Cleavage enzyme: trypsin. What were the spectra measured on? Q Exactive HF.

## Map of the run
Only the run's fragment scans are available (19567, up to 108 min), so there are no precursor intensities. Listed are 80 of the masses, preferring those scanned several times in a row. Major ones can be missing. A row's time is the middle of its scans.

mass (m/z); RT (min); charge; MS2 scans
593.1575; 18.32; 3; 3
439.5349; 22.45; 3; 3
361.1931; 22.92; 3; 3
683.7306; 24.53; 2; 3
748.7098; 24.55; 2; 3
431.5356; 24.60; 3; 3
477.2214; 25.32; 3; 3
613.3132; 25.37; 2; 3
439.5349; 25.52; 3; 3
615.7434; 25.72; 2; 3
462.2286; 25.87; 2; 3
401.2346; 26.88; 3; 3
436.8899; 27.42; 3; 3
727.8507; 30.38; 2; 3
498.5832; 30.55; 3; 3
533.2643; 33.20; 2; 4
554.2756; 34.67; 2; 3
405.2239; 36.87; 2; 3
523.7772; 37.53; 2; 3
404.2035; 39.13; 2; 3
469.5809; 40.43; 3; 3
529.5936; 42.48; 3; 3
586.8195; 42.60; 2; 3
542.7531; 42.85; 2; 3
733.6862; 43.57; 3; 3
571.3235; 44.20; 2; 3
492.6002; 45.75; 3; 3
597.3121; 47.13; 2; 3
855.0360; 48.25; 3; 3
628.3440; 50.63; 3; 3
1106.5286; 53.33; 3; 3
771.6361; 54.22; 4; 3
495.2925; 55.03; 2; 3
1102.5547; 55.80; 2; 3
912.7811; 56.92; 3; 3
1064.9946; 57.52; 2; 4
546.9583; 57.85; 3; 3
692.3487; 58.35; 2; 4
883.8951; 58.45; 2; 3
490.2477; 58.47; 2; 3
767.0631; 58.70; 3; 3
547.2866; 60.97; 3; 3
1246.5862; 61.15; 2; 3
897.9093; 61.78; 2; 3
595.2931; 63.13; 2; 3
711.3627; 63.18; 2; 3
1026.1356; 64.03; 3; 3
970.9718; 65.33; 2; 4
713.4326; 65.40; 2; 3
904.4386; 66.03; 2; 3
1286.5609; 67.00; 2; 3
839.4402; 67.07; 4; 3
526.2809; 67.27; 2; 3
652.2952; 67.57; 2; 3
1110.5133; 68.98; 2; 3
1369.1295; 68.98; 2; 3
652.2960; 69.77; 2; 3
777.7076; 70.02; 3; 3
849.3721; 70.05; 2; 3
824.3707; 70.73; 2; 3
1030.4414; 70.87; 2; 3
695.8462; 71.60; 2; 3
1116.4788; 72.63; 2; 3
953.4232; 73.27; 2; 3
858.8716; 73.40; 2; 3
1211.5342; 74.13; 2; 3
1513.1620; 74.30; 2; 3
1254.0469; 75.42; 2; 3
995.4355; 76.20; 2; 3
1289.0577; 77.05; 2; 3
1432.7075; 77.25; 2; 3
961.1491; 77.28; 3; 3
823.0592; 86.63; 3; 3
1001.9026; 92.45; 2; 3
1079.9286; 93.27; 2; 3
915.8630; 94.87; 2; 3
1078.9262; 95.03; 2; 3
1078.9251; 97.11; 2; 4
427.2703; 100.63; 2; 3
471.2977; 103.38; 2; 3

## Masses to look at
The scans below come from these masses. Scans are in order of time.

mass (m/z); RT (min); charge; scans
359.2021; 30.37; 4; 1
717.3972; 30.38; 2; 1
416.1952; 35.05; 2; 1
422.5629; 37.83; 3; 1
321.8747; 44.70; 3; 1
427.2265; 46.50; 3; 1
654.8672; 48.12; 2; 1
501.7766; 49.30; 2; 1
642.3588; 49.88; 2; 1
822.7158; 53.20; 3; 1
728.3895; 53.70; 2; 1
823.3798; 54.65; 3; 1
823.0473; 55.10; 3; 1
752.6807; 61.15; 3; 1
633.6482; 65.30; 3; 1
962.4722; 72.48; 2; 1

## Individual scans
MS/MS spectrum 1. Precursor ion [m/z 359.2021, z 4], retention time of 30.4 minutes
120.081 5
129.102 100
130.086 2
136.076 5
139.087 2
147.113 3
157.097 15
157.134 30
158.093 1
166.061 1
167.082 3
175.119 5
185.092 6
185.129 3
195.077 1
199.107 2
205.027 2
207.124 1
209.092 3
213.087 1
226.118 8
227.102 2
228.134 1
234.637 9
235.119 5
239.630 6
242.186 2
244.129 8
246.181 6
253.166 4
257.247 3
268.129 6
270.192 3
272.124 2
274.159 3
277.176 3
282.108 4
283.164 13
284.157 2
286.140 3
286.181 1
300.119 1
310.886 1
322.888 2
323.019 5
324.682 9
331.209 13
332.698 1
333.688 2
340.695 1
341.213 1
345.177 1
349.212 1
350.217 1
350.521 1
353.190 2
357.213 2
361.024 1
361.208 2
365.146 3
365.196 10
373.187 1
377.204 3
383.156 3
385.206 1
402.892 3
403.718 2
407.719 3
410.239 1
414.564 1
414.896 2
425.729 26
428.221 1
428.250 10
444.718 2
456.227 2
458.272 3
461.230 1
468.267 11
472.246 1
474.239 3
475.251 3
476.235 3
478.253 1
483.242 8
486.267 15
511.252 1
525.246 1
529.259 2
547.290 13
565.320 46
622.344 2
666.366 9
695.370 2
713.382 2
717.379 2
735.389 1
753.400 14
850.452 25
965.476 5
Leading candidate: GVAIKDPSTPHGVR
Probability: 99%
Other candidates: none in contention
Annotated peaks:
mz,ion
129.102,a2
139.087,b2-H2O
157.097,b2
157.134,int(AI-CO)
158.093,y1-NH3
167.082,int(PS-H2O)
175.119,y1
185.092,int(PS)
185.129,int(AI)
199.107,int(TP)
207.124,int(PH-CO)
213.087,int(DP)
228.134,b3
234.637,y4++
235.119,int(PH)
242.186,int(IK)
244.129,int(KD)
268.129,int(PST-H2O)
282.108,int(DPS-H2O)
283.164,y5++
284.157,y8+++
286.140,int(PST)
300.119,int(DPS)
324.682,y6-H2O++
331.209,y3
333.688,y6++
357.213,int(IKD)
365.196,y10+++
377.204,y7++
402.892,y11+++
425.729,y8++
428.250,int(AIKD)
468.267,y4
474.239,y9-H2O++
475.251,b10-NH3++
483.242,y9++
547.290,y10++
565.320,y5
666.366,y6
735.389,y7-H2O
753.400,y7
850.452,y8
965.476,y9

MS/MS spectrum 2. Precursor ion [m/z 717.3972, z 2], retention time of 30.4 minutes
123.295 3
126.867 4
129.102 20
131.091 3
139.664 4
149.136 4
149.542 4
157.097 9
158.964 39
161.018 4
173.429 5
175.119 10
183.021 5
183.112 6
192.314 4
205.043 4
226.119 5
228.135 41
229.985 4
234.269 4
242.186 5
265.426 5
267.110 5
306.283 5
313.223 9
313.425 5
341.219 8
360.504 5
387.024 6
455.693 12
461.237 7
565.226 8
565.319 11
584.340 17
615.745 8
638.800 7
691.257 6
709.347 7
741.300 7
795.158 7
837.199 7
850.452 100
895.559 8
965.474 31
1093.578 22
Same neutral mass as scan 1, in a different charge state and at about the same time. The peaks in common include scan 1's b2, b3, y1, y5, y8 and y9.
Leading candidate: GVAIKDPSTPHGVR
Probability: 99%
Other candidates: none in contention
Annotated peaks:
mz,ion
129.102,a2
157.097,b2
175.119,y1
228.135,b3
242.186,int(IK)
313.223,a4
341.219,b4
565.319,y5
584.340,b6
850.452,y8
965.474,y9
1093.578,y10

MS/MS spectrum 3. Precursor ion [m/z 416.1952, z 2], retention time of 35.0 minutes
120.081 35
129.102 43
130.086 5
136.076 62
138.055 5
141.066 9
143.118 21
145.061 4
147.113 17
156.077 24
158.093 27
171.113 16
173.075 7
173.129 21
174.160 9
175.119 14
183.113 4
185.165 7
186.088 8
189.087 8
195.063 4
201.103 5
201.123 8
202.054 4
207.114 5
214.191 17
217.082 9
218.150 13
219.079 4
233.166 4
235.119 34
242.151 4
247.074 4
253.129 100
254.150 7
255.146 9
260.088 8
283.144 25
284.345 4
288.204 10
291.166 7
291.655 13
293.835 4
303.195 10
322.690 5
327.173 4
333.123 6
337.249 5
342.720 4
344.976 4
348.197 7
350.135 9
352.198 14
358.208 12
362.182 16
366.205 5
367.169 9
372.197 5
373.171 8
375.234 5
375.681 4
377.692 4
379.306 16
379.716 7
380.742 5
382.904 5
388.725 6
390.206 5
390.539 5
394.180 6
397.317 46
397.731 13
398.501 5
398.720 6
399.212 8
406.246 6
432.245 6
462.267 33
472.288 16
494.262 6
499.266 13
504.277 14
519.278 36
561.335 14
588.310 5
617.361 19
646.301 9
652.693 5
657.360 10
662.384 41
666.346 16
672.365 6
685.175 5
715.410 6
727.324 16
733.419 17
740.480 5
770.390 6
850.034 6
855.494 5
Leading candidate: NAM[Oxidation]FVPH
Probability: 99%
Other candidates: none in contention
Annotated peaks:
mz,ion
120.081,immonium F
156.077,y1
158.093,a2
186.088,b2
235.119,y2-H2O
253.129,y2
333.123,b3
352.198,y3
499.266,y4
646.301,y5

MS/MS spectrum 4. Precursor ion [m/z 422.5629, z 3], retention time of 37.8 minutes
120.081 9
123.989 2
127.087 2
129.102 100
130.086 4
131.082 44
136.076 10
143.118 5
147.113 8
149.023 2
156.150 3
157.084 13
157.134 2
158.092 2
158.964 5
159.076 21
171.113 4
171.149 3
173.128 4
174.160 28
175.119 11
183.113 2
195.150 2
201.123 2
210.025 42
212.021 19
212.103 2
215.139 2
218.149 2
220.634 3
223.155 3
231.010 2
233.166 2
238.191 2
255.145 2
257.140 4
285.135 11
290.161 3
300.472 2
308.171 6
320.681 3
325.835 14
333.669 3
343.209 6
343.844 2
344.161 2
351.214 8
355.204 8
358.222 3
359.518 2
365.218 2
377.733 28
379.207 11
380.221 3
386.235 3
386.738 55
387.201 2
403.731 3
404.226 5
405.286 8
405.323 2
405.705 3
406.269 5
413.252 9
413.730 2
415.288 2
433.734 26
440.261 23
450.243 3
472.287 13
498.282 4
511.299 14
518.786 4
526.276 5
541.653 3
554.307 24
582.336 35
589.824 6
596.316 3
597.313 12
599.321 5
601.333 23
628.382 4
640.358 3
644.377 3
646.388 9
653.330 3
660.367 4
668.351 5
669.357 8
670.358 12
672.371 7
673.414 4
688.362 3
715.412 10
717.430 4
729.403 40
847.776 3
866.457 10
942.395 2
Leading candidate: SAAGIHFAAPPAR
Probability: 99%
Other candidates: none in contention
Annotated peaks:
mz,ion
120.081,immonium F
131.082,a2
158.092,y1-NH3
159.076,b2
175.119,y1
212.103,b3-H2O
220.634,y4++
308.171,int(GIH)
333.669,b7-H2O++
343.209,y3
379.207,int(AGIH)
387.201,int(FAAP)
433.734,y8++
440.261,y4
511.299,y5
518.786,y10++
554.307,y11++
582.336,y6
589.824,y12++
729.403,y7
866.457,y8

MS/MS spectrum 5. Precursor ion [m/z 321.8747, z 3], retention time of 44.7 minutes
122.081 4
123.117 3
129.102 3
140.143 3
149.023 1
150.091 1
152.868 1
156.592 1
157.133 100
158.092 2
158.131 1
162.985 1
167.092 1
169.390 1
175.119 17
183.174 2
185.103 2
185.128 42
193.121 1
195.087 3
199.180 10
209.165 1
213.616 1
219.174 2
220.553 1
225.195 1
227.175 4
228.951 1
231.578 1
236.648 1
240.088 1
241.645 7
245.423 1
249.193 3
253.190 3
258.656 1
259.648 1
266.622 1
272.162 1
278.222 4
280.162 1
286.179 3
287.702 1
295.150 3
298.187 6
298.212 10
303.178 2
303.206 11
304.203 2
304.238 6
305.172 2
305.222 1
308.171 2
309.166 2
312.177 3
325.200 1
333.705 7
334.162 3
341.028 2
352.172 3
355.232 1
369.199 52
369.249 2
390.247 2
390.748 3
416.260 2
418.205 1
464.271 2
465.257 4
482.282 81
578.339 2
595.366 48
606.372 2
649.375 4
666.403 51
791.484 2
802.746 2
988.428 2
Leading candidate: AIIAILGHR
Probability: 99%
Other candidates: none in contention
Annotated peaks:
mz,ion
156.592,y2++
157.133,a2
158.092,y1-NH3
167.092,int(GH-CO)
175.119,y1
185.103,y3++
185.128,b2
195.087,int(GH)
199.180,int(II-CO)
227.175,int(II)
241.645,y4++
295.150,y2-NH3
298.187,y5++
298.212,b3
308.171,int(LGH)
312.177,y2
333.705,y6++
352.172,y3-NH3
355.232,int(AILG)
369.199,y3
369.249,b4
390.247,y7++
464.271,y4-H2O
465.257,y4-NH3
482.282,y4
578.339,y5-NH3
595.366,y5
649.375,y6-NH3
666.403,y6

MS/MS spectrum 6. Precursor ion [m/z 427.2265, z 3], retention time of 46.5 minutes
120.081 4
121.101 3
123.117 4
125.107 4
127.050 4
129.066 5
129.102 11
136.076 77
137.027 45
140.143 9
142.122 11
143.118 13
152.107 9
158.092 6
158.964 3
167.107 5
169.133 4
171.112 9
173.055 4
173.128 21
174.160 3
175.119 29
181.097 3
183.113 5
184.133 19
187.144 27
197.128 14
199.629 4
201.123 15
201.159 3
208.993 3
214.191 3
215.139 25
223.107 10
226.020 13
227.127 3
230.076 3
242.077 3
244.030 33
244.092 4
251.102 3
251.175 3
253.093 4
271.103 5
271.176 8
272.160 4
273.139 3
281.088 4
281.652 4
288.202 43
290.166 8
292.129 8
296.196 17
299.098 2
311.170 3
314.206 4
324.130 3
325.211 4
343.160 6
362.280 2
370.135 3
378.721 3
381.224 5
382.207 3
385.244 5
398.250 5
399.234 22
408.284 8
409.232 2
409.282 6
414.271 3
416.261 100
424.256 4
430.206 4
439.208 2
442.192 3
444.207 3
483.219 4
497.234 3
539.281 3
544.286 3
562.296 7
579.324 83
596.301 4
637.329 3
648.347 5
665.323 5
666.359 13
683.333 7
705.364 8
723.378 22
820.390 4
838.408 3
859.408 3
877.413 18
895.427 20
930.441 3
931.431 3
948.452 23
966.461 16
Leading candidate: LTVAGDGSYQLR
Probability: 99%
Other candidates: none in contention
Annotated peaks:
mz,ion
129.066,int(AG)
136.076,immonium Y
143.118,int(VA-CO)
158.092,y1-NH3
171.112,int(VA)
173.055,int(GD)
173.128,int(TV-CO)
175.119,y1
183.113,int(TV-H2O)
187.144,a2
197.128,b2-H2O
201.123,int(TV)
215.139,b2
223.107,int(SY-CO)
230.076,int(GDG)
244.092,int(AGD)
251.102,int(SY)
271.176,y2-NH3
272.160,int(TVA)
281.652,y4-NH3++
288.202,y2
290.166,y4++
292.129,int(YQ)
296.196,b3-H2O
314.206,b3
343.160,int(VAGD)
385.244,b4
398.250,y3-H2O
399.234,y3-NH3
416.261,y3
424.256,b5-H2O
439.208,y8-H2O++
539.281,b6-H2O
562.296,y4-NH3
579.324,y4
596.301,b7-H2O
648.347,y5-H2O
666.359,y5
683.333,b8-H2O
705.364,y6-H2O
723.378,y6
820.390,y7-H2O
838.408,y7
877.413,y8-H2O
895.427,y8
948.452,y9-H2O
966.461,y9

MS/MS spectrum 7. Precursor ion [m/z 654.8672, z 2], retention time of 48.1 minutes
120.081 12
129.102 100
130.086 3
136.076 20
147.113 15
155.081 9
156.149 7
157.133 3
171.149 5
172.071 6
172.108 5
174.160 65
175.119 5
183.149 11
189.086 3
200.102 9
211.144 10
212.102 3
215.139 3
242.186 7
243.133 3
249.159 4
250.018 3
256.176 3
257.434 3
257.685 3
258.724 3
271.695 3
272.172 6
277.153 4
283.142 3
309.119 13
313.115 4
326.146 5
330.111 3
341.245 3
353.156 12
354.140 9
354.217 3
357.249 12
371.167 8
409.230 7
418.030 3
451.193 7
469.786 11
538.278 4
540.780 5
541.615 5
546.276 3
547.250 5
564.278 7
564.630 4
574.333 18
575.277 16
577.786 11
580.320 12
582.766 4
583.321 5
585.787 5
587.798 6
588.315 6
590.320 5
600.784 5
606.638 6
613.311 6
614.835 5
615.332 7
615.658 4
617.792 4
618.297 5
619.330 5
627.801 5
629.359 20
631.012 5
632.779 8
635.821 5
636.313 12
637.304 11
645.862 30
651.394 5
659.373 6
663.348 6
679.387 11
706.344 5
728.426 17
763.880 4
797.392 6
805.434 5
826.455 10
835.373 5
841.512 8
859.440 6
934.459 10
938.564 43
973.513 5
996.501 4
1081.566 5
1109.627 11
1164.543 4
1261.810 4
Leading candidate: QAGNPLVSANPLK
Probability: 99%
Other candidates: none in contention
Annotated peaks:
mz,ion
129.102,y1-H2O
130.086,y1-NH3
147.113,y1
172.108,a2
200.102,b2
242.186,y2-H2O
283.142,int(ANP)
353.156,b4-H2O
354.140,b4-NH3
357.249,y3
371.167,b4
451.193,b5-NH3
469.786,y9++
564.278,b6-NH3
629.359,y6
645.862,prec-H2O++
663.348,b7-NH3
728.426,y7
841.512,y8
938.564,y9
1109.627,y11

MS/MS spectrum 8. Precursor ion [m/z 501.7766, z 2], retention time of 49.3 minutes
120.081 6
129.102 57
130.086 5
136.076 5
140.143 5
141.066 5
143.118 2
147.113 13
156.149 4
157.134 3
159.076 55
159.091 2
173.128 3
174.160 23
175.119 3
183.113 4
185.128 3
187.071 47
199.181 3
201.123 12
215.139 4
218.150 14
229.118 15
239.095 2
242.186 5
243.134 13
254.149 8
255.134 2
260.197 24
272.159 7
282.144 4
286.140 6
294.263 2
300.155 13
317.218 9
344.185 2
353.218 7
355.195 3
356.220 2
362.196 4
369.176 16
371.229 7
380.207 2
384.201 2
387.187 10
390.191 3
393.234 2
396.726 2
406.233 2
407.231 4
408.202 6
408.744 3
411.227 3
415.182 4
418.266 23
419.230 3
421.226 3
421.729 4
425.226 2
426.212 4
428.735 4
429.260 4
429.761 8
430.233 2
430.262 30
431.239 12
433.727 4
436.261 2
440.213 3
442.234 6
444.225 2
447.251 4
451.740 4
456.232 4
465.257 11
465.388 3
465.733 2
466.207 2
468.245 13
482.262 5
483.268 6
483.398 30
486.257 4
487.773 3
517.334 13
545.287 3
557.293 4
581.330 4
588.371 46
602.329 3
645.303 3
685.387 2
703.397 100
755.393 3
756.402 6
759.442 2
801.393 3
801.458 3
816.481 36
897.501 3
Leading candidate: DALDAVTVAK
Probability: 99%
Other candidates: none in contention
Annotated peaks:
mz,ion
129.102,y1-H2O
130.086,y1-NH3
147.113,y1
157.134,int(AL-CO)
159.076,a2
185.128,int(AL)
187.071,b2
201.123,y2-NH3
218.150,y2
229.118,int(LD)
272.159,a3
282.144,b3-H2O
286.140,int(DAV)
300.155,b3
317.218,y3
371.229,int(AVTV)
387.187,a4
408.744,y8++
415.182,b4
418.266,y4
517.334,y5
588.371,y6
685.387,y7-H2O
703.397,y7
816.481,y8

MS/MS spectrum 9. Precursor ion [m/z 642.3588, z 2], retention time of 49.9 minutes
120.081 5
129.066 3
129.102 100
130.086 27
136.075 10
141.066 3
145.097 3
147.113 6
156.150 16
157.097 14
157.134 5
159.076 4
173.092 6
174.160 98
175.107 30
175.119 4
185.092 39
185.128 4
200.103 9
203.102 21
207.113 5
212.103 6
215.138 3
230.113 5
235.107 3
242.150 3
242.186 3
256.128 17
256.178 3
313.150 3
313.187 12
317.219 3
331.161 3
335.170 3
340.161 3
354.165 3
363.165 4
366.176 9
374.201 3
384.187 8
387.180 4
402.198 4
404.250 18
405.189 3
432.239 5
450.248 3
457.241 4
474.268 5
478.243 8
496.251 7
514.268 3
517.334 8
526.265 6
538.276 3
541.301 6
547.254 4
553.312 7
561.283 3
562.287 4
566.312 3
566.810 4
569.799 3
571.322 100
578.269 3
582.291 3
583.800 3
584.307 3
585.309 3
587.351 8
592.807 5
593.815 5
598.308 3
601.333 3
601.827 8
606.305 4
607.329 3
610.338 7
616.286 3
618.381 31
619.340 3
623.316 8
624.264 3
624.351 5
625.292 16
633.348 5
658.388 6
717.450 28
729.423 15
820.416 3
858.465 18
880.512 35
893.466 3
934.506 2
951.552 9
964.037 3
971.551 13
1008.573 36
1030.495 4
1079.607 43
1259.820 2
Leading candidate: TTAGAYVTISGLK as its M+2 isotope
Probability: 99%
Other candidates: none in contention
Annotated peaks:
mz,ion
129.102,y1-H2O
130.086,y1-NH3
136.075,immonium Y
147.113,y1
175.107,a2
185.092,b2-H2O
200.103,int(AGA)
203.102,b2
212.103,int(TAG-H2O)
230.113,int(TAG)
242.186,y2-H2O
256.128,b3-H2O
313.150,b4-H2O
317.219,y3
331.161,b4
363.165,int(AGAY)
374.201,a5
384.187,b5-H2O
402.198,b5
404.250,y4
517.334,y5
547.254,b6-H2O
618.381,y6
717.450,y7
880.512,y8
951.552,y9
1008.573,y10
1079.607,y11

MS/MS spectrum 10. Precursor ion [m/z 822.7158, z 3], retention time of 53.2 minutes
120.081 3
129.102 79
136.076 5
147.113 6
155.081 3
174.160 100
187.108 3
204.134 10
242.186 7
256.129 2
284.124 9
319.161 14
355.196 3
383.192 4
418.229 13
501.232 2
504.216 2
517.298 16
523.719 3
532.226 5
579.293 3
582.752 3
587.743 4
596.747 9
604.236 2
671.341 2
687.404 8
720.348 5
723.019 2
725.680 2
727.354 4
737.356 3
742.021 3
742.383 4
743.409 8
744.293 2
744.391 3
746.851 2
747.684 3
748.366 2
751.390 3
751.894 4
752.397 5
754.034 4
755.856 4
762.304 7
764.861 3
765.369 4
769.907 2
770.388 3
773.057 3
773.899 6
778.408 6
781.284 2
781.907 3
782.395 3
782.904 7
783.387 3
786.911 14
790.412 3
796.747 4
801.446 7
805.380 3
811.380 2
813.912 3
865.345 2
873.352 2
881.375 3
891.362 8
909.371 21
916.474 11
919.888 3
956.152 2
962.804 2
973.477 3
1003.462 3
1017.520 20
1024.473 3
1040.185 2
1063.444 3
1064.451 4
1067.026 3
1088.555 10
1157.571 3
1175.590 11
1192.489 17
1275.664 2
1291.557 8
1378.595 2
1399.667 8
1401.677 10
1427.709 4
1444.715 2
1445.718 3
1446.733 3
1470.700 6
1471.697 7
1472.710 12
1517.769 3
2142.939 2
Leading candidate: YDSTHGTFPGEVSATDNGIVVDGK
Probability: 99%
Other candidates: none in contention
Annotated peaks:
mz,ion
120.081,immonium F
129.102,y1-H2O
136.076,immonium Y
147.113,y1
187.108,y2-NH3
204.134,y2
284.124,int(PGE)
319.161,y3
383.192,int(PGEV)
418.229,y4
517.298,y5
532.226,b10++
579.293,y12-H2O++
587.743,b11-H2O++
596.747,b11++
604.236,b5
687.404,y7
744.293,b7-H2O
762.304,b7
770.388,y16-H2O++
801.446,y8
881.375,b17-H2O++
891.362,b8-H2O
909.371,b8
916.474,y9
1017.520,y10
1063.444,b10
1064.451,b10 iso1
1088.555,y11
1157.571,y12-H2O
1175.590,y12
1192.489,b11
1291.557,b12
1378.595,b13

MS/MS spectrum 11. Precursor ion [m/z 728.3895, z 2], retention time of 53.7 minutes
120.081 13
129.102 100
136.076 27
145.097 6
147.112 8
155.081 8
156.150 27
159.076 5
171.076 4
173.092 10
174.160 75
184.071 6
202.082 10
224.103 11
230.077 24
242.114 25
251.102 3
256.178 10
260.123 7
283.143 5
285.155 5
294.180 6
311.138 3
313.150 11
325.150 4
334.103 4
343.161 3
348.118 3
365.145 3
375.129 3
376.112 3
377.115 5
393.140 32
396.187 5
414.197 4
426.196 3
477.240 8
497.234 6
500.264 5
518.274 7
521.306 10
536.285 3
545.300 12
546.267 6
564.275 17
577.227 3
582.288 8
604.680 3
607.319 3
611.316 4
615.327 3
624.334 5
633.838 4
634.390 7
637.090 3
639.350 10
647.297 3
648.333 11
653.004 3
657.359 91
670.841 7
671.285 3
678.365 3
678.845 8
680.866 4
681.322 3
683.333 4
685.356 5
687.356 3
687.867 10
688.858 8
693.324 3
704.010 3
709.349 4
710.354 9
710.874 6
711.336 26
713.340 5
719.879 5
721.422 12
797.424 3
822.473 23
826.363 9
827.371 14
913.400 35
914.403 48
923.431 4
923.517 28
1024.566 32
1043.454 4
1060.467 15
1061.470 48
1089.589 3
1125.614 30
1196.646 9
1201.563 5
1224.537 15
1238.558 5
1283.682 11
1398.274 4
Leading candidate: ATSATTTTSLGGLFK
Probability: 99%
Other candidates: none in contention
Annotated peaks:
mz,ion
120.081,immonium F
129.102,y1-H2O
145.097,a2
147.112,y1
155.081,b2-H2O
173.092,b2
242.114,b3-H2O
260.123,b3
294.180,y2
313.150,b4-H2O
414.197,b5-H2O
521.306,y5
634.390,y6
719.879,prec-NH3++
721.422,y7
822.473,y8
923.517,y9
1024.566,y10
1125.614,y11
1196.646,y12
1283.682,y13

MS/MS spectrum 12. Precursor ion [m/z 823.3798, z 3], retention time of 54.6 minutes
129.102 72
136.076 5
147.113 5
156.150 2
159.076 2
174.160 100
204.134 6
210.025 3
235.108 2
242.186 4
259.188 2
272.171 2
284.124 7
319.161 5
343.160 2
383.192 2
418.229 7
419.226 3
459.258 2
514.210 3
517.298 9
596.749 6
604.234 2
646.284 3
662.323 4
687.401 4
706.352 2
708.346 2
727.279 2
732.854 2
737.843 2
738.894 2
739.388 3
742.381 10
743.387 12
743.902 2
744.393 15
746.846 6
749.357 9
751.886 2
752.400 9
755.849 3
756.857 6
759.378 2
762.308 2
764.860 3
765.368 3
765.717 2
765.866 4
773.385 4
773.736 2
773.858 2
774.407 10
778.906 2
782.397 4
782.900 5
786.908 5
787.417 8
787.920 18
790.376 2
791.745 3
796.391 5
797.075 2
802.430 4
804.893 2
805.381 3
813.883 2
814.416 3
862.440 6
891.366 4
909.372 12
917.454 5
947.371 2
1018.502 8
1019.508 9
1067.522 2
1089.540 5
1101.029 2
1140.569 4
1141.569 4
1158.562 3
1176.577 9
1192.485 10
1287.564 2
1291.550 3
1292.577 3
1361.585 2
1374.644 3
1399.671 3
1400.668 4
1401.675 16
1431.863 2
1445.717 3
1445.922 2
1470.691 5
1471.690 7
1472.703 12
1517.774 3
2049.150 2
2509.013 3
Leading candidate: YDSTHGTFPGEVSATDN[Deamidated]GIVVDGK as its M+1 isotope
Probability: 90%
Other candidates: none in contention
Annotated peaks:
mz,ion
129.102,y1-H2O
136.076,immonium Y
147.113,y1
204.134,y2
319.161,y3
418.229,y4
517.298,y5
596.749,b11++
604.234,b5
646.284,b12++
687.401,y7
762.308,b7
802.430,y8
891.366,b8-H2O
909.372,b8
917.454,y9
1018.502,y10
1019.508,y10 iso1
1089.540,y11
1158.562,y12-H2O
1176.577,y12
1192.485,b11
1291.550,b12

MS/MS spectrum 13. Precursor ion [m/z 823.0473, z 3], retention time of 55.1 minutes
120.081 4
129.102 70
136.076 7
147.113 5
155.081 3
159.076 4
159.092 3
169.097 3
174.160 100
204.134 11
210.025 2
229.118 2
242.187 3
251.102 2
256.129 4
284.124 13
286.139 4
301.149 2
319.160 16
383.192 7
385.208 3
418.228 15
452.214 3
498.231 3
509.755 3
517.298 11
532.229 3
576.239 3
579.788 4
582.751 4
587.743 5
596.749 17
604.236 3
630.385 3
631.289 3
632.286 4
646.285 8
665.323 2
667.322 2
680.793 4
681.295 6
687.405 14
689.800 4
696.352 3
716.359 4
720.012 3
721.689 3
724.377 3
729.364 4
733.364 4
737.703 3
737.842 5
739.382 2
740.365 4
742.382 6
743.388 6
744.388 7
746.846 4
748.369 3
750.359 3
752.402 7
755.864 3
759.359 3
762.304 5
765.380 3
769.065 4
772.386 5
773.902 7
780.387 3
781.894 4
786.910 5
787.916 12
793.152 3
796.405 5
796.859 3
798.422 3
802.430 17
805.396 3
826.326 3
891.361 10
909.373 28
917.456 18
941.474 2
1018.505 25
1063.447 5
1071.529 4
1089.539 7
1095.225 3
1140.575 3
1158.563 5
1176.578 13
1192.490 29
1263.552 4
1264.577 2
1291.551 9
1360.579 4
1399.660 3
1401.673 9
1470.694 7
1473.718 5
Compared with scan 10, the neutral mass is about 0.99 Da heavier. The peaks in common include that scan's b11++, b12, y1, y2, y3, y4, y5 and y7. Shifted by that mass: scan 10's y8 to 802.430, y9 to 917.456, y10 to 1018.505, y11 to 1089.539, y12 to 1176.578.
Leading candidate: YDSTHGTFPGEVSATDN[Deamidated]GIVVDGK
Probability: 99%
Other candidates: none in contention
Annotated peaks:
mz,ion
120.081,immonium F
129.102,y1-H2O
136.076,immonium Y
147.113,y1
155.081,int(PG)
159.076,int(GT)
204.134,y2
229.118,int(EV)
251.102,a2
284.124,int(PGE)
286.139,int(GEV)
301.149,y3-H2O
319.160,y3
383.192,int(PGEV)
385.208,int(N[Deamidated]GIV)
418.228,y4
509.755,y10++
517.298,y5
532.229,b10++
576.239,a5
579.788,y12-H2O++
587.743,b11-H2O++
596.749,b11++
604.236,b5
630.385,y6
646.285,b12++
680.793,b13-H2O++
681.295,b13-H2O++ iso1
687.405,y7
689.800,b13++
762.304,b7
802.430,y8
891.361,b8-H2O
909.373,b8
917.456,y9
1018.505,y10
1063.447,b10
1071.529,y11-H2O
1089.539,y11
1158.563,y12-H2O
1176.578,y12
1192.490,b11
1291.551,b12
1360.579,b13-H2O

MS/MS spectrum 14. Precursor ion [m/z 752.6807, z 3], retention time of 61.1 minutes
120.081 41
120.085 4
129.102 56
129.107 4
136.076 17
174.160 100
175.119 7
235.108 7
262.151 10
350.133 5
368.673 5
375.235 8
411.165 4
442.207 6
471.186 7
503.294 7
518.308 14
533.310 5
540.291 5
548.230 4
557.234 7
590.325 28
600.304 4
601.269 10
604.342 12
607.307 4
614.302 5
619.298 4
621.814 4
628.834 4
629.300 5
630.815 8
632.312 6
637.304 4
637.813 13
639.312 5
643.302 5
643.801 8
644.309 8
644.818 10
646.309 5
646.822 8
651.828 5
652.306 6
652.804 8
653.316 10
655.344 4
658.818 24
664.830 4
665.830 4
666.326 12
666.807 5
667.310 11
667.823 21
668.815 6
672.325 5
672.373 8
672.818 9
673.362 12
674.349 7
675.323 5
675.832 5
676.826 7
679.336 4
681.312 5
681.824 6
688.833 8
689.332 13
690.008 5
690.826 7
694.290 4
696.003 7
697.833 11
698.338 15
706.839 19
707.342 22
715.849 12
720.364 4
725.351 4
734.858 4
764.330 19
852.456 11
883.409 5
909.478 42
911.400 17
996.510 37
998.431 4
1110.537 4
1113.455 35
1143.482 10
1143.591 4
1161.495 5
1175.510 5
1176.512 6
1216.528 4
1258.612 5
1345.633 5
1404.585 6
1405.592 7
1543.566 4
Leading candidate: SQRNDYFSDFSGVYSQISR
Probability: 99%
Other candidates: none in contention
Annotated peaks:
mz,ion
120.081,immonium F
136.076,immonium Y
175.119,y1
235.108,b4-NH3++
262.151,y2
350.133,int(FSD)
375.235,y3
503.294,y4
548.230,b9-H2O++
557.234,b9++
590.325,y5
601.269,b5
764.330,b6
852.456,y7
883.409,a7
909.478,y8
911.400,b7
996.510,y9
998.431,b8
1113.455,b9
1258.612,y11
1345.633,y12
1404.585,b12
1405.592,b12 iso1

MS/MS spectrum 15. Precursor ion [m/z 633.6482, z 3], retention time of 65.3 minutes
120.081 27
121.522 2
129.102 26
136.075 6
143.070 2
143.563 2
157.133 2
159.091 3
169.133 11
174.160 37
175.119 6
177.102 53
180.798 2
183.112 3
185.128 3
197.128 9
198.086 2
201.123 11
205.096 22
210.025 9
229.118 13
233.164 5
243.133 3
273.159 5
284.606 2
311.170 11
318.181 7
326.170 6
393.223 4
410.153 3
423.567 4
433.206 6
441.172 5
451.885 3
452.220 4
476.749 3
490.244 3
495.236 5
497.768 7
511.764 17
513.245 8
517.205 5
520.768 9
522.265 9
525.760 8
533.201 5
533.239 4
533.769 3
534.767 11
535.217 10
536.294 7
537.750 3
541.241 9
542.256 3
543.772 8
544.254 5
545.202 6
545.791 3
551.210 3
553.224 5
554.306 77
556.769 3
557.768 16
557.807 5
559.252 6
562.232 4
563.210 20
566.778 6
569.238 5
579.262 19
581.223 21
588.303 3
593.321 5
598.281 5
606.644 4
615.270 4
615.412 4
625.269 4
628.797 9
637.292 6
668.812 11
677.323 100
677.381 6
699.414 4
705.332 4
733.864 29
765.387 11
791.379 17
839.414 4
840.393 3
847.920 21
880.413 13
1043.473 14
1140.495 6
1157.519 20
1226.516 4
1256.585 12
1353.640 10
Leading candidate: GFIDLPVNYDKDEFAR
Probability: 50%
Other candidates: GFLDLPVNYDKDEFAR, probability 50%
Annotated peaks (best match):
mz,ion
120.081,immonium F
136.075,immonium Y
169.133,int(PV-CO)
175.119,y1
177.102,a2
197.128,int(PV)
201.123,int(ID-CO)
205.096,b2
229.118,int(ID)
311.170,int(PVN)
318.181,b3
326.170,int(DLP)
393.223,y3
433.206,b4
522.265,y4
579.262,y9++
628.797,y10++
637.292,y5
668.812,y11-NH3++
677.323,y11++
733.864,y12++
765.387,y6
791.379,y13++
847.920,y14++
880.413,y7
1043.473,y8
1140.495,y9-NH3
1157.519,y9
1256.585,y10
1353.640,y11

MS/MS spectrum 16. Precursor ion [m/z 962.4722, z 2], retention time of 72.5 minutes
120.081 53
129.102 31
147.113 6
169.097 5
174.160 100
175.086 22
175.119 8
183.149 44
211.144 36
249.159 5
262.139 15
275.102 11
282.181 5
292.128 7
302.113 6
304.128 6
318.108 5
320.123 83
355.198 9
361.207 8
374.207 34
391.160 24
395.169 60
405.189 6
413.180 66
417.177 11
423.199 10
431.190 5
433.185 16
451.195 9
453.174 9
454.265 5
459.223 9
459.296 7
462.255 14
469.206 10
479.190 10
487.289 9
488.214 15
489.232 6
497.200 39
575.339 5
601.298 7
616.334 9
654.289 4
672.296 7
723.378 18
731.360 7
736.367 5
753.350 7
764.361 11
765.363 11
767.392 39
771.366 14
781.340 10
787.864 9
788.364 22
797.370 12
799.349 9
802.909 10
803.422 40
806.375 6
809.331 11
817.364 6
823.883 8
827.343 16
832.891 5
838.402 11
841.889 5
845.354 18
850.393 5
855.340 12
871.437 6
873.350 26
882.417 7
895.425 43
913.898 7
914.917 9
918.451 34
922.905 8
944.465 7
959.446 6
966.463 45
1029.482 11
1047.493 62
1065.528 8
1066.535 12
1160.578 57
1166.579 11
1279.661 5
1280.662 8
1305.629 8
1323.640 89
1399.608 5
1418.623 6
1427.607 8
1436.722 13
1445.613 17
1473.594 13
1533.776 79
Leading candidate: DGFAPIYIEDGGNLTVDK
Probability: 99%
Other candidates: none in contention
Annotated peaks:
mz,ion
120.081,immonium F
129.102,y1-H2O
147.113,y1
262.139,y2
282.181,int(API)
292.128,a3
302.113,b3-H2O
320.123,b3
361.207,y3
374.207,int(PIY)
391.160,b4
462.255,y4
487.289,int(PIYI)
488.214,b5
575.339,y5
601.298,b6
616.334,int(PIYIE)
731.360,int(PIYIED)
736.367,a7
764.361,b7
767.392,y14++
802.909,y15++
803.422,y8
918.451,y9
1029.482,y10-H2O
1047.493,y10
1160.578,y11
1305.629,y12-H2O
1323.640,y12
1436.722,y13
1533.776,y14

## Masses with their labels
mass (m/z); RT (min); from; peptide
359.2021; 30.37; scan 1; GVAIKDPSTPHGVR
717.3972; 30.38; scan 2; GVAIKDPSTPHGVR
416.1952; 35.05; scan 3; NAM[Oxidation]FVPH
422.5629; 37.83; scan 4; SAAGIHFAAPPAR
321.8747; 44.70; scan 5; AIIAILGHR
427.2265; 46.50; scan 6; LTVAGDGSYQLR
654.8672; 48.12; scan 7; QAGNPLVSANPLK
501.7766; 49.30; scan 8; DALDAVTVAK
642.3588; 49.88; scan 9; TTAGAYVTISGLK as its M+2 isotope
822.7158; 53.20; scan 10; YDSTHGTFPGEVSATDNGIVVDGK
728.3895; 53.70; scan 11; ATSATTTTSLGGLFK
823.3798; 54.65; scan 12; YDSTHGTFPGEVSATDN[Deamidated]GIVVDGK as its M+1 isotope
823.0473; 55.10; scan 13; YDSTHGTFPGEVSATDN[Deamidated]GIVVDGK
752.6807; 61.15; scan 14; SQRNDYFSDFSGVYSQISR
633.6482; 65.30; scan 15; GFIDLPVNYDKDEFAR (I or L uncertain)
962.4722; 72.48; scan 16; DGFAPIYIEDGGNLTVDK